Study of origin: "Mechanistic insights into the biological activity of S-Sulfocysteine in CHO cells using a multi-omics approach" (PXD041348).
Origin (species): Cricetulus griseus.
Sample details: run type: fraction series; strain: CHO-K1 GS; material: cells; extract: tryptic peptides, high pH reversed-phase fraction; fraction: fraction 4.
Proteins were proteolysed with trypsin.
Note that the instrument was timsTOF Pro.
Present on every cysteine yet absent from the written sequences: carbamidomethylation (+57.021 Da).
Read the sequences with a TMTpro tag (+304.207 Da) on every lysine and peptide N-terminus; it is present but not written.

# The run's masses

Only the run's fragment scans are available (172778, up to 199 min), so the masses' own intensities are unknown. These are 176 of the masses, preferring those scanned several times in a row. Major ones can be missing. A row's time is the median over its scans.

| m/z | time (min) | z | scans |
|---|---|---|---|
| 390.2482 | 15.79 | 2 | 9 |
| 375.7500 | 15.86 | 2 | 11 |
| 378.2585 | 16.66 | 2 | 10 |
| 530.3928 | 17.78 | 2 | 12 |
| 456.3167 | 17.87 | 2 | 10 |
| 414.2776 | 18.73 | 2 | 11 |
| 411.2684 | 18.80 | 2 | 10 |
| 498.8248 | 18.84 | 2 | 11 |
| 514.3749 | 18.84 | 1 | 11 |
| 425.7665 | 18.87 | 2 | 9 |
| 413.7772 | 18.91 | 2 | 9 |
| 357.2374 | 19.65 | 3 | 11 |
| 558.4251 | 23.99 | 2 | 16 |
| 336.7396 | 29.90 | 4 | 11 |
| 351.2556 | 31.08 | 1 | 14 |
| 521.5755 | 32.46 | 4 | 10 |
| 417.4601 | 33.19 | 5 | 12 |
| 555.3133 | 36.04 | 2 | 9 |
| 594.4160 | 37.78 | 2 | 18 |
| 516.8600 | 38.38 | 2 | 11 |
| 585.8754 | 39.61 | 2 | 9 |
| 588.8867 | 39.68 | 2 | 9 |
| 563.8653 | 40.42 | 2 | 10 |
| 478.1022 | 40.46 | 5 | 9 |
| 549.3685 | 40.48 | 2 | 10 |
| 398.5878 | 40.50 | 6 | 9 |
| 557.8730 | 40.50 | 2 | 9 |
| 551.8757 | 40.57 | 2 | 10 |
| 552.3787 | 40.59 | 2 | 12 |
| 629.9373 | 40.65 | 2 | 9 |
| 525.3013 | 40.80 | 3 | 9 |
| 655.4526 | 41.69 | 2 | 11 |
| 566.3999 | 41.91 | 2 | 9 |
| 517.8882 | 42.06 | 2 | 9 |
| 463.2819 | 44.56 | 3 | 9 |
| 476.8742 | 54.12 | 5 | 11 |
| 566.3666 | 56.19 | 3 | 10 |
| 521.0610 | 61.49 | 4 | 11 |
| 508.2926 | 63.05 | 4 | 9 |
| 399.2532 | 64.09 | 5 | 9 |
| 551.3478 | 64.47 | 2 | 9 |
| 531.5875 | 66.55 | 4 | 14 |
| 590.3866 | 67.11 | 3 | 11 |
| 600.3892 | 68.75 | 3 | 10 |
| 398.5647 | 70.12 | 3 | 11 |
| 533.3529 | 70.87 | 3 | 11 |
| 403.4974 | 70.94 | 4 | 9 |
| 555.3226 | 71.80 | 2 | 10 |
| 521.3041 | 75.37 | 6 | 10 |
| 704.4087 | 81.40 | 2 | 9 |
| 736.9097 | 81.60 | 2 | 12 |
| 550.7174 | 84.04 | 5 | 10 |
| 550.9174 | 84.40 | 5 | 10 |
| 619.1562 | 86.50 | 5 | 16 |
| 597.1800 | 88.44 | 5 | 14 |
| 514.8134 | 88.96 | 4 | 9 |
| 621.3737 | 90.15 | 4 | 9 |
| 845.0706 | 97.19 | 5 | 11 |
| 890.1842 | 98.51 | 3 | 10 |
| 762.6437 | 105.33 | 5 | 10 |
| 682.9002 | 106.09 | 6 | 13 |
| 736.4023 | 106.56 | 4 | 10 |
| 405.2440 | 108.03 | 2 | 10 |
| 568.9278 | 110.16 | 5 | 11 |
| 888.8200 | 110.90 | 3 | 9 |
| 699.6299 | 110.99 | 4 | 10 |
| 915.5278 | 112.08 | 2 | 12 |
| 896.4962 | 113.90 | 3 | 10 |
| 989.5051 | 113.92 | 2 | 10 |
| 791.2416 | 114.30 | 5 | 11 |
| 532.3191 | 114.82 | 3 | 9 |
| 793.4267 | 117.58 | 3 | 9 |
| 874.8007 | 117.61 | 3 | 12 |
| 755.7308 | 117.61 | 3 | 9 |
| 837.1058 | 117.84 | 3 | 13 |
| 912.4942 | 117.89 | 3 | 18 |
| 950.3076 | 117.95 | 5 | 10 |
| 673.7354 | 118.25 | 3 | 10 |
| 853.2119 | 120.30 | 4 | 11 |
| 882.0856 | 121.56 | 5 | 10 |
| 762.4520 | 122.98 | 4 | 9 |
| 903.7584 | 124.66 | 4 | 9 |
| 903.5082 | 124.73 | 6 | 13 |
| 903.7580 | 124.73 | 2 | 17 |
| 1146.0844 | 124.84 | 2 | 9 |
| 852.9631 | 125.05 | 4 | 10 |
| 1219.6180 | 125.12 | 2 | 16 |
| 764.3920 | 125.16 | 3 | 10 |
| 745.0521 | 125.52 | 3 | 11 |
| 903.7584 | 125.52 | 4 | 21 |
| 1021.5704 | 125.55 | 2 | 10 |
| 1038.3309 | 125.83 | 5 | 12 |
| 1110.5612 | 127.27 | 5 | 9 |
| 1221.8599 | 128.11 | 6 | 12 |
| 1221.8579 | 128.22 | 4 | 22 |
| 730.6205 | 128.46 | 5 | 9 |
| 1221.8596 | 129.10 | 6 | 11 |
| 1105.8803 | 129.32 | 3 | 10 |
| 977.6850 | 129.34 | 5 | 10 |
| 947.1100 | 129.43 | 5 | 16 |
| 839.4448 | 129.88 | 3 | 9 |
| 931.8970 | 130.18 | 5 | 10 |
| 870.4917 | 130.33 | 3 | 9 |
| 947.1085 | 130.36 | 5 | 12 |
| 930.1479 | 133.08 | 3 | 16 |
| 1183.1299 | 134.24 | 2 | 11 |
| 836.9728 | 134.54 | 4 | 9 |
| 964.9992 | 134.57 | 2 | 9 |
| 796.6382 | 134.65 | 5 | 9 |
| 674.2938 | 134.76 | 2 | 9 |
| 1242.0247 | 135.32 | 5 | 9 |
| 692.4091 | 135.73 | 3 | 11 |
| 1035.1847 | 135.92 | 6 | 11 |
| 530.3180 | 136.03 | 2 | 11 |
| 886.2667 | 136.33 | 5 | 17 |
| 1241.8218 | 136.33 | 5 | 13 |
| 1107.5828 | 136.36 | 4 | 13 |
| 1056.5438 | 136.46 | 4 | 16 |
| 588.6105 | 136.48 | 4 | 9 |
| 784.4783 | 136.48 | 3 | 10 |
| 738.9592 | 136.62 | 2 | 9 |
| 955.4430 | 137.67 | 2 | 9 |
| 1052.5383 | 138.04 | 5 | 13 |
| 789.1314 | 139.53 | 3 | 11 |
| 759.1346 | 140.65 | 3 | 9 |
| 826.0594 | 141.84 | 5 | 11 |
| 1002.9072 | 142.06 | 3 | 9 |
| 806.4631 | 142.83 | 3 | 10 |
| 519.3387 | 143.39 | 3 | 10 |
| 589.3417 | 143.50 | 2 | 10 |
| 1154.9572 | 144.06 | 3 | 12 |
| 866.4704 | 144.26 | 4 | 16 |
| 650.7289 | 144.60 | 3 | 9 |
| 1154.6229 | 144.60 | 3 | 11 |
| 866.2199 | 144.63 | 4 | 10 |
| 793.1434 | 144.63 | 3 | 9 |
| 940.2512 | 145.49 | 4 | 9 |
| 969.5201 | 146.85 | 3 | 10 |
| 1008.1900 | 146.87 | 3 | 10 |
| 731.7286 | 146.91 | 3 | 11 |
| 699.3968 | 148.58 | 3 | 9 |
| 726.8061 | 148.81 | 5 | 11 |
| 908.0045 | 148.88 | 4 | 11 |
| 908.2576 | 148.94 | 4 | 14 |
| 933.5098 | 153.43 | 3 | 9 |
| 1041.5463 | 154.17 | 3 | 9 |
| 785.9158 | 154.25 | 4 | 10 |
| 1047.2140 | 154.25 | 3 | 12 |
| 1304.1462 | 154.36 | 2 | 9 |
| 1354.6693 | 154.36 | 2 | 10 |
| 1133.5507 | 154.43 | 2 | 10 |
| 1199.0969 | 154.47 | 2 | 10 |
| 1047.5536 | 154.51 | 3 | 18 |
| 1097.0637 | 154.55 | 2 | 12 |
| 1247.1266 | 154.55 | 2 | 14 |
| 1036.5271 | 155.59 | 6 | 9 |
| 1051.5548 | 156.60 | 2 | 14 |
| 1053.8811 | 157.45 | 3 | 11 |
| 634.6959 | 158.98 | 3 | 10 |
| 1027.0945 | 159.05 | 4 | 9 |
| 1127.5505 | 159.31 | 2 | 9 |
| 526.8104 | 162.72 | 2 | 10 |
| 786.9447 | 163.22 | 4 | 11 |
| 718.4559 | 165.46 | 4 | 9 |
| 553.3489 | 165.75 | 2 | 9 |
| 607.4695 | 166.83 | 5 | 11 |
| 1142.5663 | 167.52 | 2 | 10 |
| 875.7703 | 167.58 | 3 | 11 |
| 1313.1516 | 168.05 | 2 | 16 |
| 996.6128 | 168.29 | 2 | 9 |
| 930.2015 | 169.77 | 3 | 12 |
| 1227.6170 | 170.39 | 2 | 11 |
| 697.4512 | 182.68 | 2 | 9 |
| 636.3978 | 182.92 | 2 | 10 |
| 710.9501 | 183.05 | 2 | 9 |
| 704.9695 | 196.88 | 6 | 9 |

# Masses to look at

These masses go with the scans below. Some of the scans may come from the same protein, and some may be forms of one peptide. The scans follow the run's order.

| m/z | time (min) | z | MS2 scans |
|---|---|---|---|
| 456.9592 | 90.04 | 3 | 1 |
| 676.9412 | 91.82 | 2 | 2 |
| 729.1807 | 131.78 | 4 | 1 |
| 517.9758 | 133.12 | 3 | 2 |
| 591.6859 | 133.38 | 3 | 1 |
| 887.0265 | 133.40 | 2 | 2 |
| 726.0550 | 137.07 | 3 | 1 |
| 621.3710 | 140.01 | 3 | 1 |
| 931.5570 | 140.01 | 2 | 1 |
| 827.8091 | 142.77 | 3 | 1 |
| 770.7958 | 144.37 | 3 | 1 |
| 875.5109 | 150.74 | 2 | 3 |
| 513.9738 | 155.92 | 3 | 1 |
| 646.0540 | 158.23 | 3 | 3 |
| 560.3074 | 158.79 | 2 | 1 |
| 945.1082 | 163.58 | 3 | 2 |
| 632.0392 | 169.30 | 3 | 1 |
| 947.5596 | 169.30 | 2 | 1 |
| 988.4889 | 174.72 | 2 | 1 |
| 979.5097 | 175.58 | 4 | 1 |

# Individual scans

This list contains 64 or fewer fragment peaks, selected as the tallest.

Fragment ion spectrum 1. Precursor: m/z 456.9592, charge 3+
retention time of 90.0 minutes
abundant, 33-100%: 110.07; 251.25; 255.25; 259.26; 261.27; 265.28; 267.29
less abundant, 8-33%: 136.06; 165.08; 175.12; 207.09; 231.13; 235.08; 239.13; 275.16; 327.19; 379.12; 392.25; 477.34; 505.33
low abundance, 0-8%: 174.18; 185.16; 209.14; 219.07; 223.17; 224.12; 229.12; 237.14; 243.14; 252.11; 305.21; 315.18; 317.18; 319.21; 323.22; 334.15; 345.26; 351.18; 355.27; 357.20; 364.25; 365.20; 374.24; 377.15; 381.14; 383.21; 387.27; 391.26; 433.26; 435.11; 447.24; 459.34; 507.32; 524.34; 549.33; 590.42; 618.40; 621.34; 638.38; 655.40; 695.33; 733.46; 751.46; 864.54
Matches:
1. SIILNHVIR | confident
From: Engulfment and cell motility 2 (Elmo2, A0A8C2LIT4)
Fragment ions: 110.07 is imm(H) | 175.12 is y1 | 351.18 is internal-NHV | 364.25 is a1 | 365.20 is internal-LNH | 387.27 is y3 | 392.25 is b1 | 477.34 is a2 | 505.33 is b2 | 524.34 is y4 | 590.42 is a3 | 621.34 is y5-NH3 | 638.38 is y5 | 751.46 is y6 | 864.54 is y7

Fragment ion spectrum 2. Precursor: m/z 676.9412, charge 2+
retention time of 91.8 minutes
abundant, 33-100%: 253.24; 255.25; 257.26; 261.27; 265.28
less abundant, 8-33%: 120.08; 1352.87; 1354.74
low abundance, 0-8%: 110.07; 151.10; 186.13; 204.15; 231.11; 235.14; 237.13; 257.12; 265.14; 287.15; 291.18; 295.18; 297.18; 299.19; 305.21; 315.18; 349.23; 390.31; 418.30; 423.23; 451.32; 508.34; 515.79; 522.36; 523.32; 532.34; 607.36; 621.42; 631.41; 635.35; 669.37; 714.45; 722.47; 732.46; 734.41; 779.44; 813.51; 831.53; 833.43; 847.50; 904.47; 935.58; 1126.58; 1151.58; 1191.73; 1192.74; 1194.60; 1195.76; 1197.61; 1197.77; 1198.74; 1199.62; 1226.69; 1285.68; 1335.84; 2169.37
Matches:
1. INVTVAK | probable
From: RNA-binding protein 28 (Rbm28, A0A3L7IIC6)
Fragment ions: 305.21 is tag ion | 390.31 is a1 | 418.30 is b1 | 451.32 is y1 | 522.36 is y2 | 532.34 is b2 | 621.42 is y3 | 631.41 is b3 | 714.45 is b4-H2O | 722.47 is y4 | 732.46 is b4 | 813.51 is b5-H2O | 831.53 is b5 | 935.58 is y6 | 1352.87 is prec

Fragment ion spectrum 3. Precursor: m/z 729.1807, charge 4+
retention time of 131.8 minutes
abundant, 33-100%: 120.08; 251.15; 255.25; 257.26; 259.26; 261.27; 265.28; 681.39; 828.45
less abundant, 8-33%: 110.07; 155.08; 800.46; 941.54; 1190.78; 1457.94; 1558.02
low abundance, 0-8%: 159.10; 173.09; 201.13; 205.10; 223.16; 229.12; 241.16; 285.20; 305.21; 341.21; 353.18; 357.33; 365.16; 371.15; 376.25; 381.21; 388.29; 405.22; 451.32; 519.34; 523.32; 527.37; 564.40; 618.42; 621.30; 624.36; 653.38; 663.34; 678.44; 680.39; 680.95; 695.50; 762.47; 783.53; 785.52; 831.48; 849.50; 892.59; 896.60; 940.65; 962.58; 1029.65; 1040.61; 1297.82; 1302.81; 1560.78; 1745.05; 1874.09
Matches:
1. AFTGFIVEADTPGIHIGKK | confident
From: Medium-chain specific acyl-CoA dehydrogenase, mitochondrial (Acadm, A0A9J7F7Y3)
Fragment ions: 110.07 is imm(H) | 120.08 is imm(F) | 305.21 is tag ion | 371.15 is internal-DTPG | 376.25 is b1 | 405.22 is internal-PGIH | 451.32 is y1 | 523.32 is b2 | 527.37 is y4^2+ | 624.36 is b3 | 680.95 is y7^2+ | 681.39 is b4 | 800.46 is a5 | 828.45 is b5 | 940.65 is y3 | 941.54 is b6 | 1040.61 is b7 | 1190.78 is y5 | 1457.94 is y8 | 1745.05 is y11 | 1874.09 is y12

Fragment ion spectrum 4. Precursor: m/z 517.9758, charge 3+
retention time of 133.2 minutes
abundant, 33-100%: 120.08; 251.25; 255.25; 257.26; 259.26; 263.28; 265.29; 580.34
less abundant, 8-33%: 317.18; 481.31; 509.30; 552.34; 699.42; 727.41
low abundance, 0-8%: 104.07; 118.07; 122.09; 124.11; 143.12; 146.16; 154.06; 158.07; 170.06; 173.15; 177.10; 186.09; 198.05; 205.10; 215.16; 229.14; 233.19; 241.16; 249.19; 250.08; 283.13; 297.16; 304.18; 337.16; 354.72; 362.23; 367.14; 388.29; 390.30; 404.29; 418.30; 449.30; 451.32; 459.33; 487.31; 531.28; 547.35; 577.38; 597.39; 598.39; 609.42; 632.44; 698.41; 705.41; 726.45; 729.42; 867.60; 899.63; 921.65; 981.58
Matches:
1. GFAFVQFK | confident
From: RNA-binding protein 28 (Rbm28, A0A3L7IIC6)
Fragment ions: 120.08 is imm(F) | 362.23 is b1 | 451.32 is y1 | 481.31 is a2 | 509.30 is b2 | 552.34 is a3 | 580.34 is b3 | 598.39 is y2 | 726.45 is y3 | 727.41 is b4

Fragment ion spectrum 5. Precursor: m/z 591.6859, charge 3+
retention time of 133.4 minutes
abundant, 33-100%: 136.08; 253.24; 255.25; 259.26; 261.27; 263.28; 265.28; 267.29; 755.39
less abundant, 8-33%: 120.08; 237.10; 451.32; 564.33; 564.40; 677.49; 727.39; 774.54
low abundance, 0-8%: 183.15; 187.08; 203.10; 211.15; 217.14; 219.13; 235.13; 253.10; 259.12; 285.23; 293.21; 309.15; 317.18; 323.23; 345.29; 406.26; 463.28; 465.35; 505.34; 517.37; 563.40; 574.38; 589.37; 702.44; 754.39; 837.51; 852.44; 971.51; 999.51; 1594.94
Matches:
1. TGEYPFPLIK | confident
From: Medium-chain specific acyl-CoA dehydrogenase, mitochondrial (Acadm, A0A9J7F7Y3)
Fragment ions: 120.08 is imm(F) | 136.08 is imm(Y) | 406.26 is b1 | 451.32 is y1 | 463.28 is b2 | 564.33 is a3 | 564.40 is y2 | 677.49 is y3 | 727.39 is a4 | 755.39 is b4 | 774.54 is y4 | 852.44 is b5 | 971.51 is a6 | 999.51 is b6

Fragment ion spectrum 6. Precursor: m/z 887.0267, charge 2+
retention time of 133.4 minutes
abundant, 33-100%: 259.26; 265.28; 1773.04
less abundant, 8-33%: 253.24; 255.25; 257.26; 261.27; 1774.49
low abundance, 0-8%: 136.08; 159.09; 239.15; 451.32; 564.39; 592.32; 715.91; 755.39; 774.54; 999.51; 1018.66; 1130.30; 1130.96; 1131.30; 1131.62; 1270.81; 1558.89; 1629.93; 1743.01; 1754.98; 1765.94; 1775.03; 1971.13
Same neutral mass as scan 5, in a different charge state and at about the same time. The peaks in common include that scan's b4, b6, y1 and y4.
Matches:
1. TGEYPFPLIK | probable
From: Medium-chain specific acyl-CoA dehydrogenase, mitochondrial (Acadm, A0A9J7F7Y3)
Fragment ions: 136.08 is imm(Y) | 451.32 is y1 | 592.32 is b3 | 755.39 is b4 | 774.54 is y4 | 999.51 is b6 | 1018.66 is y6 | 1773.04 is prec
Likely interfering peptide: KYGISLCQAILDETKGDYEK (4+, m/z 887.75): 1558.89 is b8 | 1629.93 is b9 | 1743.01 is b10 | 1971.13 is b12

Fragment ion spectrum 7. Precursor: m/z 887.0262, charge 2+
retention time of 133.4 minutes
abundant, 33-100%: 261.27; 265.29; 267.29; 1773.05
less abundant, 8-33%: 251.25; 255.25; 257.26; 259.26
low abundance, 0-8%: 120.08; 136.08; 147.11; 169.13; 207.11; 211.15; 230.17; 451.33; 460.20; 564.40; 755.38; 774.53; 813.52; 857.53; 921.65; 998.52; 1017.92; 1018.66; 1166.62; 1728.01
Same precursor as scan 6 and at about the same time. The peaks in common include that scan's b4, y4 and y6.
Matches:
1. TGEYPFPLIK | probable
From: Medium-chain specific acyl-CoA dehydrogenase, mitochondrial (Acadm, A0A9J7F7Y3)
Fragment ions: 120.08 is imm(F) | 136.08 is imm(Y) | 564.40 is y2 | 755.38 is b4 | 774.53 is y4 | 1018.66 is y6 | 1773.05 is prec

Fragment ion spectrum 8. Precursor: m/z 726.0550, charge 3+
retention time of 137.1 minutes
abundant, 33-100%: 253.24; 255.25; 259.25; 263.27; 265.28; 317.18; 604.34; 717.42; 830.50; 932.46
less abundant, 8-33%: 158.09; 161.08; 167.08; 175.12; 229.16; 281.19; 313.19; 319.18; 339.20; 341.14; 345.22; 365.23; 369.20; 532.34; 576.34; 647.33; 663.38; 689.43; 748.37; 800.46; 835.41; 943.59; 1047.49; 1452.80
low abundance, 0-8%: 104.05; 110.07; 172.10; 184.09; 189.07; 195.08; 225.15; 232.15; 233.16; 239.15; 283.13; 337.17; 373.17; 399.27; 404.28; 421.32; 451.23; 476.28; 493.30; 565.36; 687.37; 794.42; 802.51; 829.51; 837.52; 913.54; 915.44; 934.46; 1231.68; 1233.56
Matches:
1. NGQILLWDPSTGMQVGR | confident
From: Notchless protein homolog 1 (Nle1, A0A9J7GD12)
Fragment ions: 104.05 is imm(M) | 158.09 is y1-NH3 | 175.12 is y1 | 476.28 is b2 | 576.34 is a3 | 604.34 is b3 | 647.33 is y6 | 689.43 is a4 | 717.42 is b4 | 748.37 is y7 | 802.51 is a5 | 830.50 is b5 | 835.41 is y8 | 915.44 is y9-NH3 | 932.46 is y9 | 943.59 is b6 | 1047.49 is y10 | 1233.56 is y11

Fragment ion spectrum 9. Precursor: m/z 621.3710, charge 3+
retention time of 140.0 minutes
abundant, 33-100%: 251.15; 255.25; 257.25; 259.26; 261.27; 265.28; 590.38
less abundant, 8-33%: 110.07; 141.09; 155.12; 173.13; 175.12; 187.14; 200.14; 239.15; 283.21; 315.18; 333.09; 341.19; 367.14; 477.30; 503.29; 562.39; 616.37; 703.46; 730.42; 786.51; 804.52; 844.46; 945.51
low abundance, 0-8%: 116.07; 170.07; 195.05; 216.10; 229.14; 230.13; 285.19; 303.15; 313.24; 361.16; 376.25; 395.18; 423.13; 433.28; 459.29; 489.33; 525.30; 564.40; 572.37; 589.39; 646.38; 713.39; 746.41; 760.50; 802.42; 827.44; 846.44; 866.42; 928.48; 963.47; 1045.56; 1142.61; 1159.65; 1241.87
Matches:
1. ATLITITNNIGSIAR | confident
From: pantothenate kinase (Pank2, A0A8C2QM41)
Fragment ions: 175.12 is y1 | 376.25 is b1 | 459.29 is b2-H2O | 477.30 is b2 | 503.29 is y5 | 562.39 is a3 | 572.37 is b3-H2O | 590.38 is b3 | 616.37 is y6 | 703.46 is b4 | 713.39 is y7-NH3 | 730.42 is y7 | 786.51 is b5-H2O | 804.52 is b5 | 827.44 is y8-NH3 | 844.46 is y8 | 928.48 is y9-NH3 | 945.51 is y9 | 1142.61 is y11-NH3 | 1159.65 is y11

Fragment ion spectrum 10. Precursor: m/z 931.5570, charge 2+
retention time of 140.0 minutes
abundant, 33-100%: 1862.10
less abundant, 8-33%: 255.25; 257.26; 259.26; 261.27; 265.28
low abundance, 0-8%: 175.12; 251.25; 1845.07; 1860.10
Matches:
1. ATLITITNNIGSIAR | possible
From: pantothenate kinase (Pank2, A0A8C2QM41), if the peptide is right
Fragment ions: 175.12 is y1 | 1862.10 is prec

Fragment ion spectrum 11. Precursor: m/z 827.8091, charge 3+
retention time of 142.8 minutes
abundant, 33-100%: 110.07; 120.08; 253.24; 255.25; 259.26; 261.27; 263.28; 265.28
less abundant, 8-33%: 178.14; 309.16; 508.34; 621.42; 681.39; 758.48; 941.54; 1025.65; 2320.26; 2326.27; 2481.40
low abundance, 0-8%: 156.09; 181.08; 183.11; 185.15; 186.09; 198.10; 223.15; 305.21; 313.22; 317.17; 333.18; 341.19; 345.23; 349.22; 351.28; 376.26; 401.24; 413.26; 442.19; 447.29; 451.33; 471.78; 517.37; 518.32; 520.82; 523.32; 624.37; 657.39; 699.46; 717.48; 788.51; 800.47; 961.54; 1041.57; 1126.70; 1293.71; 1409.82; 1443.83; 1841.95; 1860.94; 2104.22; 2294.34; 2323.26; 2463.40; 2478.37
Relative to scan 3, the neutral mass is about 432.29 Da lighter. Shared peaks include that scan's b1, b2, b3, b4, b6 and y1. Moved by the same mass: scan 3's y5 to 758.48 (y4 here), y8 to 1025.65 (y7 here).
Matches:
1. AFTGFIVEADTPGIHIGK | confident
From: Medium-chain specific acyl-CoA dehydrogenase, mitochondrial (Acadm, A0A9J7F7Y3)
Fragment ions: 110.07 is imm(H) | 120.08 is imm(F) | 376.26 is b1 | 451.33 is y1 | 508.34 is y2 | 523.32 is b2 | 621.42 is y3 | 624.37 is b3 | 681.39 is b4 | 758.48 is y4 | 941.54 is b6 | 1025.65 is y7 | 1126.70 is y8 | 1860.94 is b15 | 2481.40 is prec

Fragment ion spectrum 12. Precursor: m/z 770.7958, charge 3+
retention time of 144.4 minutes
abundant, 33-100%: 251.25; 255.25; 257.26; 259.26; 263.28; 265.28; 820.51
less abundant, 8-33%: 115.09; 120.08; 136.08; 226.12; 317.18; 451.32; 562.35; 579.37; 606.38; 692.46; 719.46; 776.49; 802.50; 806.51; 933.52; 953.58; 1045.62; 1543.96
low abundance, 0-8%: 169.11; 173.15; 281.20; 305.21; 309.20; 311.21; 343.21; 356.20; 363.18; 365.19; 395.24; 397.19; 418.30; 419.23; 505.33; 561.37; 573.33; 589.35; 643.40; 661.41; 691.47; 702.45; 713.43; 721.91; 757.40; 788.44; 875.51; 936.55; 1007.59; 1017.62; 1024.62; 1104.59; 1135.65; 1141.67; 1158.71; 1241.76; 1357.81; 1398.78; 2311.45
Matches:
1. LSTITPQIQAFNLQK | confident
From: Cell division cycle protein 27 homolog (Cdc27, A0A8C2QGW7)
Fragment ions: 120.08 is imm(F) | 305.21 is tag ion | 395.24 is y4-NH3^2+ | 418.30 is b1 | 451.32 is y1 | 505.33 is b2 | 561.37 is y2-H2O | 562.35 is y2-NH3 | 579.37 is y2 | 606.38 is b3 | 691.47 is a4 | 692.46 is y3 | 719.46 is b4 | 802.50 is b5-H2O | 806.51 is y4 | 820.51 is b5 | 936.55 is y5-NH3 | 953.58 is y5 | 1007.59 is y6-NH3 | 1017.62 is a7 | 1024.62 is y6 | 1045.62 is b7 | 1135.65 is y7-NH3 | 1141.67 is b8-NH3 | 1158.71 is b8 | 1357.81 is b10

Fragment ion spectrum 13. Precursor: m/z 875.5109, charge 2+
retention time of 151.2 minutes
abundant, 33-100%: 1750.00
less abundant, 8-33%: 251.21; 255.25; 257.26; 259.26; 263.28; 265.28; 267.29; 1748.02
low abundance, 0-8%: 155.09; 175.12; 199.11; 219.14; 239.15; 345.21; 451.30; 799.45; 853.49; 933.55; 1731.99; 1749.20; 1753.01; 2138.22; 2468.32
Matches:
1. LDVSITPTSLLMR | possible
From: E3 ubiquitin-protein ligase E3D (I79_000912, G3GTD3), if the peptide is right
Fragment ions: 799.45 is y7-H2O | 933.55 is b6 | 1750.00 is prec

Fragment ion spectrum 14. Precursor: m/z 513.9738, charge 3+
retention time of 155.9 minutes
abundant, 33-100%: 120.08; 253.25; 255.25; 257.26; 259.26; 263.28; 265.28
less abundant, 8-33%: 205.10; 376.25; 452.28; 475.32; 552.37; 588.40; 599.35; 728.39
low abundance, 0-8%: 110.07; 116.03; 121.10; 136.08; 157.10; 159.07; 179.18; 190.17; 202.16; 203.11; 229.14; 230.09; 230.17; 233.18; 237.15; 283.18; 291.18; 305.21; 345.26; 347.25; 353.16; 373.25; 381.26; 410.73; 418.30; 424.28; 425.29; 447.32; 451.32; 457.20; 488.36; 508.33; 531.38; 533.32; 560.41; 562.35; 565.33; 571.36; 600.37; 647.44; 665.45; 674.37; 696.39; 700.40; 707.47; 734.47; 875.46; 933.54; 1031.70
Matches:
1. FFEFLTK | confident
From: D-dopachrome decarboxylase (LOC100765163, G3HY03)
Fragment ions: 120.08 is imm(F) | 305.21 is tag ion | 424.28 is a1 | 451.32 is y1 | 452.28 is b1 | 552.37 is y2 | 571.36 is a2 | 599.35 is b2 | 647.44 is y3-H2O | 665.45 is y3 | 700.40 is a3 | 728.39 is b3 | 875.46 is b4

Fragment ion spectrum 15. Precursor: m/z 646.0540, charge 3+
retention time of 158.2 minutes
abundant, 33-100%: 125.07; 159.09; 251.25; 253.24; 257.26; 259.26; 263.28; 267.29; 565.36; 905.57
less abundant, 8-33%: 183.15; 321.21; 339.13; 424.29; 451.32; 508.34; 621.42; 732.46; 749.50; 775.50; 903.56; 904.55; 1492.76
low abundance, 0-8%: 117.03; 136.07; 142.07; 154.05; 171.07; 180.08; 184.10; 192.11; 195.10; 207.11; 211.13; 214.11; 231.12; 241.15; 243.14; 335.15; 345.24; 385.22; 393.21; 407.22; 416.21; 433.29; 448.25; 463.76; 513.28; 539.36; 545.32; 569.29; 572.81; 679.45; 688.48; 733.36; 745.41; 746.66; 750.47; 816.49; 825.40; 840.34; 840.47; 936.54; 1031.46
Matches:
1. FIPLEPWQIGK | confident
From: D-dopachrome decarboxylase (LOC100765163, G3HY03)
Fragment ions: 159.09 is imm(W) | 424.29 is a1 | 451.32 is y1 | 508.34 is y2 | 565.36 is b2 | 572.81 is y7-NH3^2+ | 621.42 is y3 | 732.46 is y4-NH3 | 775.50 is b4 | 904.55 is b5

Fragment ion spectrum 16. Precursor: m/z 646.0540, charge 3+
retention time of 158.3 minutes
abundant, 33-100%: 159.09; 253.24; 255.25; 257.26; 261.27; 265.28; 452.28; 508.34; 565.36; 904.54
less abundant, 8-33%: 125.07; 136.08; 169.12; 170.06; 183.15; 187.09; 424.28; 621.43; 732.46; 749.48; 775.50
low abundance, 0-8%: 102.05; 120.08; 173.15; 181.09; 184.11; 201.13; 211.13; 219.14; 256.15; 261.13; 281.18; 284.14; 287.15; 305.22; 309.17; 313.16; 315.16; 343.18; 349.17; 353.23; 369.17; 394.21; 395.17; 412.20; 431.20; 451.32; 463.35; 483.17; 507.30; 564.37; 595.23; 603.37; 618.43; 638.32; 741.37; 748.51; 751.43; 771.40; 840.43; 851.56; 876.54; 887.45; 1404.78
Same precursor as scan 15 and at about the same time. Recurring here: that scan's b2, b4, b5, y1, y2 and y3.
Matches:
1. FIPLEPWQIGK | confident
From: D-dopachrome decarboxylase (LOC100765163, G3HY03)
Fragment ions: 120.08 is imm(F) | 159.09 is imm(W) | 424.28 is a1 | 451.32 is y1 | 452.28 is b1 | 508.34 is y2 | 565.36 is b2 | 621.43 is y3 | 732.46 is y4-NH3 | 749.48 is y4 | 775.50 is b4 | 876.54 is a5 | 904.54 is b5

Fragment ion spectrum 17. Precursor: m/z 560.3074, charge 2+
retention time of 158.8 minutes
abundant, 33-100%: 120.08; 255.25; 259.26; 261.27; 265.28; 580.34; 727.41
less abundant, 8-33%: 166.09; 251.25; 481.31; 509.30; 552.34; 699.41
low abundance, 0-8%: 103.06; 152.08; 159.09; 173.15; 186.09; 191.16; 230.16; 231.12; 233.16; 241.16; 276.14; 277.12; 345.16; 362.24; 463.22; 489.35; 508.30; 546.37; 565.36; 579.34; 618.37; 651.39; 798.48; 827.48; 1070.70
Relative to scan 4, the neutral mass is about 432.31 Da lighter. The peaks in common include that scan's b1, b2, b3 and b4. Shifted by that mass: that scan's y2 to 166.09 (y1 here).
Matches:
1. GFAFVQF | probable
From: RNA-binding protein 28 (Rbm28, A0A3L7IIC6)
Fragment ions: 120.08 is imm(F) | 166.09 is y1 | 276.14 is y2-H2O | 362.24 is b1 | 481.31 is a2 | 509.30 is b2 | 552.34 is a3 | 580.34 is b3 | 699.41 is a4 | 727.41 is b4

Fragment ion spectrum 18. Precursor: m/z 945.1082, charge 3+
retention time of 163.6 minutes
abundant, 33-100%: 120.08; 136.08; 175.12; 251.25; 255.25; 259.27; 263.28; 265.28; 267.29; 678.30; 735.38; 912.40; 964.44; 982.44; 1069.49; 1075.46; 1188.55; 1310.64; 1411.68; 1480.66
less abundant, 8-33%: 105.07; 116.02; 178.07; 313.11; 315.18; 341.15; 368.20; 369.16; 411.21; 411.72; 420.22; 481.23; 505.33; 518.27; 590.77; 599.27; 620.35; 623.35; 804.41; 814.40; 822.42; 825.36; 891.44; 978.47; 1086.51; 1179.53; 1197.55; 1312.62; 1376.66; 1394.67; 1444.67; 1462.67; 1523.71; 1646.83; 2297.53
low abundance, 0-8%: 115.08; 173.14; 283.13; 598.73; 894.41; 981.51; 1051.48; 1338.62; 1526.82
Matches:
1. SLDDSCSQLTSFLYSFCQQSR | confident
From: Glycogen [starch] synthase (Gys1, A0A061I228)
Fragment ions: 120.08 is imm(F) | 136.08 is imm(Y) | 505.33 is b2 | 518.27 is y4 | 620.35 is b3 | 678.30 is y5 | 735.38 is b4 | 804.41 is b5-H2O | 822.42 is b5 | 825.36 is y6 | 912.40 is y7 | 964.44 is b6-H2O | 982.44 is b6 | 1051.48 is b7-H2O | 1069.49 is b7 | 1075.46 is y8 | 1179.53 is b8-H2O | 1188.55 is y9 | 1197.55 is b8 | 1310.64 is b9 | 1411.68 is b10 | 1480.66 is b11-H2O | 1523.71 is y12

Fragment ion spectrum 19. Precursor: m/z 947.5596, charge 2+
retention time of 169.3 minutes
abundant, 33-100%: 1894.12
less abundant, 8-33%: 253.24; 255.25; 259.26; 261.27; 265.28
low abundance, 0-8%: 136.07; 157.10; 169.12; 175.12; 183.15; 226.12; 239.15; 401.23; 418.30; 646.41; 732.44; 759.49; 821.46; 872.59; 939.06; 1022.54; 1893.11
Matches:
1. IIDIIYQPQAIFR | probable
From: Notchless protein homolog 1 (Nle1, A0A9J7GD12)
Fragment ions: 136.07 is imm(Y) | 175.12 is y1 | 418.30 is b1 | 646.41 is b3 | 759.49 is b4 | 872.59 is b5 | 939.06 is prec-NH3^2+ | 1022.54 is y8 | 1894.12 is prec

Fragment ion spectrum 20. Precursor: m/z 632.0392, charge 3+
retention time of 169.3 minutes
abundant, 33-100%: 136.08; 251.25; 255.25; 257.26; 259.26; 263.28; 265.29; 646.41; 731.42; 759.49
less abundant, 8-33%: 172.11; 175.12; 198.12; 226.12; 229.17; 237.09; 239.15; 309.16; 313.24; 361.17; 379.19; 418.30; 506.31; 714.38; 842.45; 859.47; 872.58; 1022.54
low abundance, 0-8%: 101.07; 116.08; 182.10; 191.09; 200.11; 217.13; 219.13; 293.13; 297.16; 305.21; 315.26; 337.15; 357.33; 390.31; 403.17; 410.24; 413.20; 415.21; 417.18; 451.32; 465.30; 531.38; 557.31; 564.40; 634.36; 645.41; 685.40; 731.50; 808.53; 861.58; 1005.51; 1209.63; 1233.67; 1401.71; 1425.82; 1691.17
Same neutral mass as scan 19, in a different charge state and at about the same time. The peaks in common include that scan's b1, b3, b4, b5, y1 and y8.
Matches:
1. IIDIIYQPQAIFR | confident
From: Notchless protein homolog 1 (Nle1, A0A9J7GD12)
Fragment ions: 136.08 is imm(Y) | 175.12 is y1 | 198.12 is internal-QP-CO | 226.12 is internal-QP | 390.31 is a1 | 418.30 is b1 | 506.31 is y4 | 531.38 is b2 | 557.31 is internal-PQAIF | 634.36 is y5 | 646.41 is b3 | 714.38 is y6-NH3 | 731.42 is y6 | 731.50 is a4 | 759.49 is b4 | 842.45 is y7-NH3 | 859.47 is y7 | 872.58 is b5 | 1005.51 is y8-NH3 | 1022.54 is y8

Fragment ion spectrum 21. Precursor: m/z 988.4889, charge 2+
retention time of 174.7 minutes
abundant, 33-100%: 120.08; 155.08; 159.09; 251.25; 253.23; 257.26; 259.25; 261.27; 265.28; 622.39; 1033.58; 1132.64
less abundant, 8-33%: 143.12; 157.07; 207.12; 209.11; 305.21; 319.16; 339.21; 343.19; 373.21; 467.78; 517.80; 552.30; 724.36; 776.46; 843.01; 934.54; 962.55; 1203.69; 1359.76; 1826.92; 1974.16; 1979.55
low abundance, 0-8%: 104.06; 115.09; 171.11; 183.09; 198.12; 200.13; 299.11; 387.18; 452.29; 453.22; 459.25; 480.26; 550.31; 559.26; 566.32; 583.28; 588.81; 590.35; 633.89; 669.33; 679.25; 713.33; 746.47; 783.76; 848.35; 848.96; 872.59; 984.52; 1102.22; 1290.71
Matches:
1. FGLPGWAVASSFGNMM | confident
From: pantothenate kinase (Pank2, A0A8C2QM41)
Fragment ions: 120.08 is imm(F) | 159.09 is imm(W) | 305.21 is tag ion | 452.29 is b1 | 622.39 is b3 | 776.46 is b5 | 934.54 is a6 | 962.55 is b6 | 1033.58 is b7 | 1132.64 is b8 | 1203.69 is b9 | 1290.71 is b10 | 1359.76 is b11-H2O | 1826.92 is b15

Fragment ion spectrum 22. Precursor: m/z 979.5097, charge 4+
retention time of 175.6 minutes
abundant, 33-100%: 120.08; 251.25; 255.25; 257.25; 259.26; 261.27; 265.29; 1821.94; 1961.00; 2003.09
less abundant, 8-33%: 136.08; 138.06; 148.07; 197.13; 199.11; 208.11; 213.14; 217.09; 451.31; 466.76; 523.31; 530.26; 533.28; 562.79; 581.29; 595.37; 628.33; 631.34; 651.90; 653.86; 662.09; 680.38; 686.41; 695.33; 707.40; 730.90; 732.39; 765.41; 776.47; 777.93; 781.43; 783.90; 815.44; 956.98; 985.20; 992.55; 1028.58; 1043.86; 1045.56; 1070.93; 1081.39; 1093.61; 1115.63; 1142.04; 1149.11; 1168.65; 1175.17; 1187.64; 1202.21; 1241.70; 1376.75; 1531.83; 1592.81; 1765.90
Matches:
1. AFAGDIANQLATDAVQIFGGYGFNTEYPVEK | possible
From: Medium-chain specific acyl-CoA dehydrogenase, mitochondrial (Acadm, A0A9J7F7Y3), if the peptide is right
Fragment ions: 120.08 is imm(F) | 136.08 is imm(Y) | 451.31 is y1 | 523.31 is b2 | 776.47 is y4 | 1376.75 is b11 | 1592.81 is b13

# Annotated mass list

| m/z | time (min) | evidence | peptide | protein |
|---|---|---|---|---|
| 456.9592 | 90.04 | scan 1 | SIILNHVIR | Elmo2 |
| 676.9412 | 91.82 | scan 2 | INVTVAK | Rbm28 |
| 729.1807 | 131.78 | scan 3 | AFTGFIVEADTPGIHIGKK | Acadm |
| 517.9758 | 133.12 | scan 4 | GFAFVQFK | Rbm28 |
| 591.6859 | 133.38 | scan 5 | TGEYPFPLIK | Acadm |
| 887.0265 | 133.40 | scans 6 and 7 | TGEYPFPLIK | Acadm |
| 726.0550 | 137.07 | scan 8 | NGQILLWDPSTGMQVGR | Nle1 |
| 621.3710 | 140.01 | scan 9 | ATLITITNNIGSIAR | Pank2 |
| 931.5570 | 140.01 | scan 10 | ATLITITNNIGSIAR (uncertain) | Pank2, if the peptide is right |
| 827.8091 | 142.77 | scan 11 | AFTGFIVEADTPGIHIGK | Acadm |
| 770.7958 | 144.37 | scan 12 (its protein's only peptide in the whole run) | LSTITPQIQAFNLQK | Cdc27 (rests on one peptide) |
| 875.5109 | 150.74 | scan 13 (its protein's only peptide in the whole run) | LDVSITPTSLLMR (uncertain) | E3 ubiquitin-protein ligase E3D (G3GTD3), if the peptide is right (rests on one peptide) |
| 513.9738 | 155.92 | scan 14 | FFEFLTK | D-dopachrome decarboxylase (G3HY03) |
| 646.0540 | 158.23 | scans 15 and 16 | FIPLEPWQIGK | D-dopachrome decarboxylase (G3HY03) |
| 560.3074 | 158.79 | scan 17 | GFAFVQF | Rbm28 |
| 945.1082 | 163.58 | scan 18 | SLDDSCSQLTSFLYSFCQQSR | Gys1 |
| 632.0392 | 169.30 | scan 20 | IIDIIYQPQAIFR | Nle1 |
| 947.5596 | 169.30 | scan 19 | IIDIIYQPQAIFR | Nle1 |
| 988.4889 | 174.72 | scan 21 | FGLPGWAVASSFGNMM | Pank2 |
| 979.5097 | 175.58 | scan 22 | AFAGDIANQLATDAVQIFGGYGFNTEYPVEK (uncertain) | Acadm, if the peptide is right |

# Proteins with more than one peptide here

- Scans 2, 4 and 17: 3 peptides of RNA-binding protein 28 (Rbm28, A0A3L7IIC6). These scans cover residues 73-79 and 155-162 of its 779 residues.
- Scans 3, 5, 6, 7 and 11: 3 peptides of Medium-chain specific acyl-CoA dehydrogenase, mitochondrial (Acadm, A0A9J7F7Y3). These scans cover residues 73-82 and 221-239 of its 424 residues. Scan 22 may belong here too.
- Scans 8, 19 and 20: 2 peptides of Notchless protein homolog 1 (Nle1, A0A9J7GD12). These scans cover residues 89-101 and 179-195 of its 487 residues.
- Scans 9 and 21: 2 peptides of pantothenate kinase (Pank2, A0A8C2QM41). These scans cover residues 336-351 and 367-381 of its 445 residues. Scan 10 may belong here too.
- Scans 14, 15 and 16: 2 peptides of D-dopachrome decarboxylase (LOC100765163, G3HY03). These scans cover residues 81-87 and 100-110 of its 118 residues.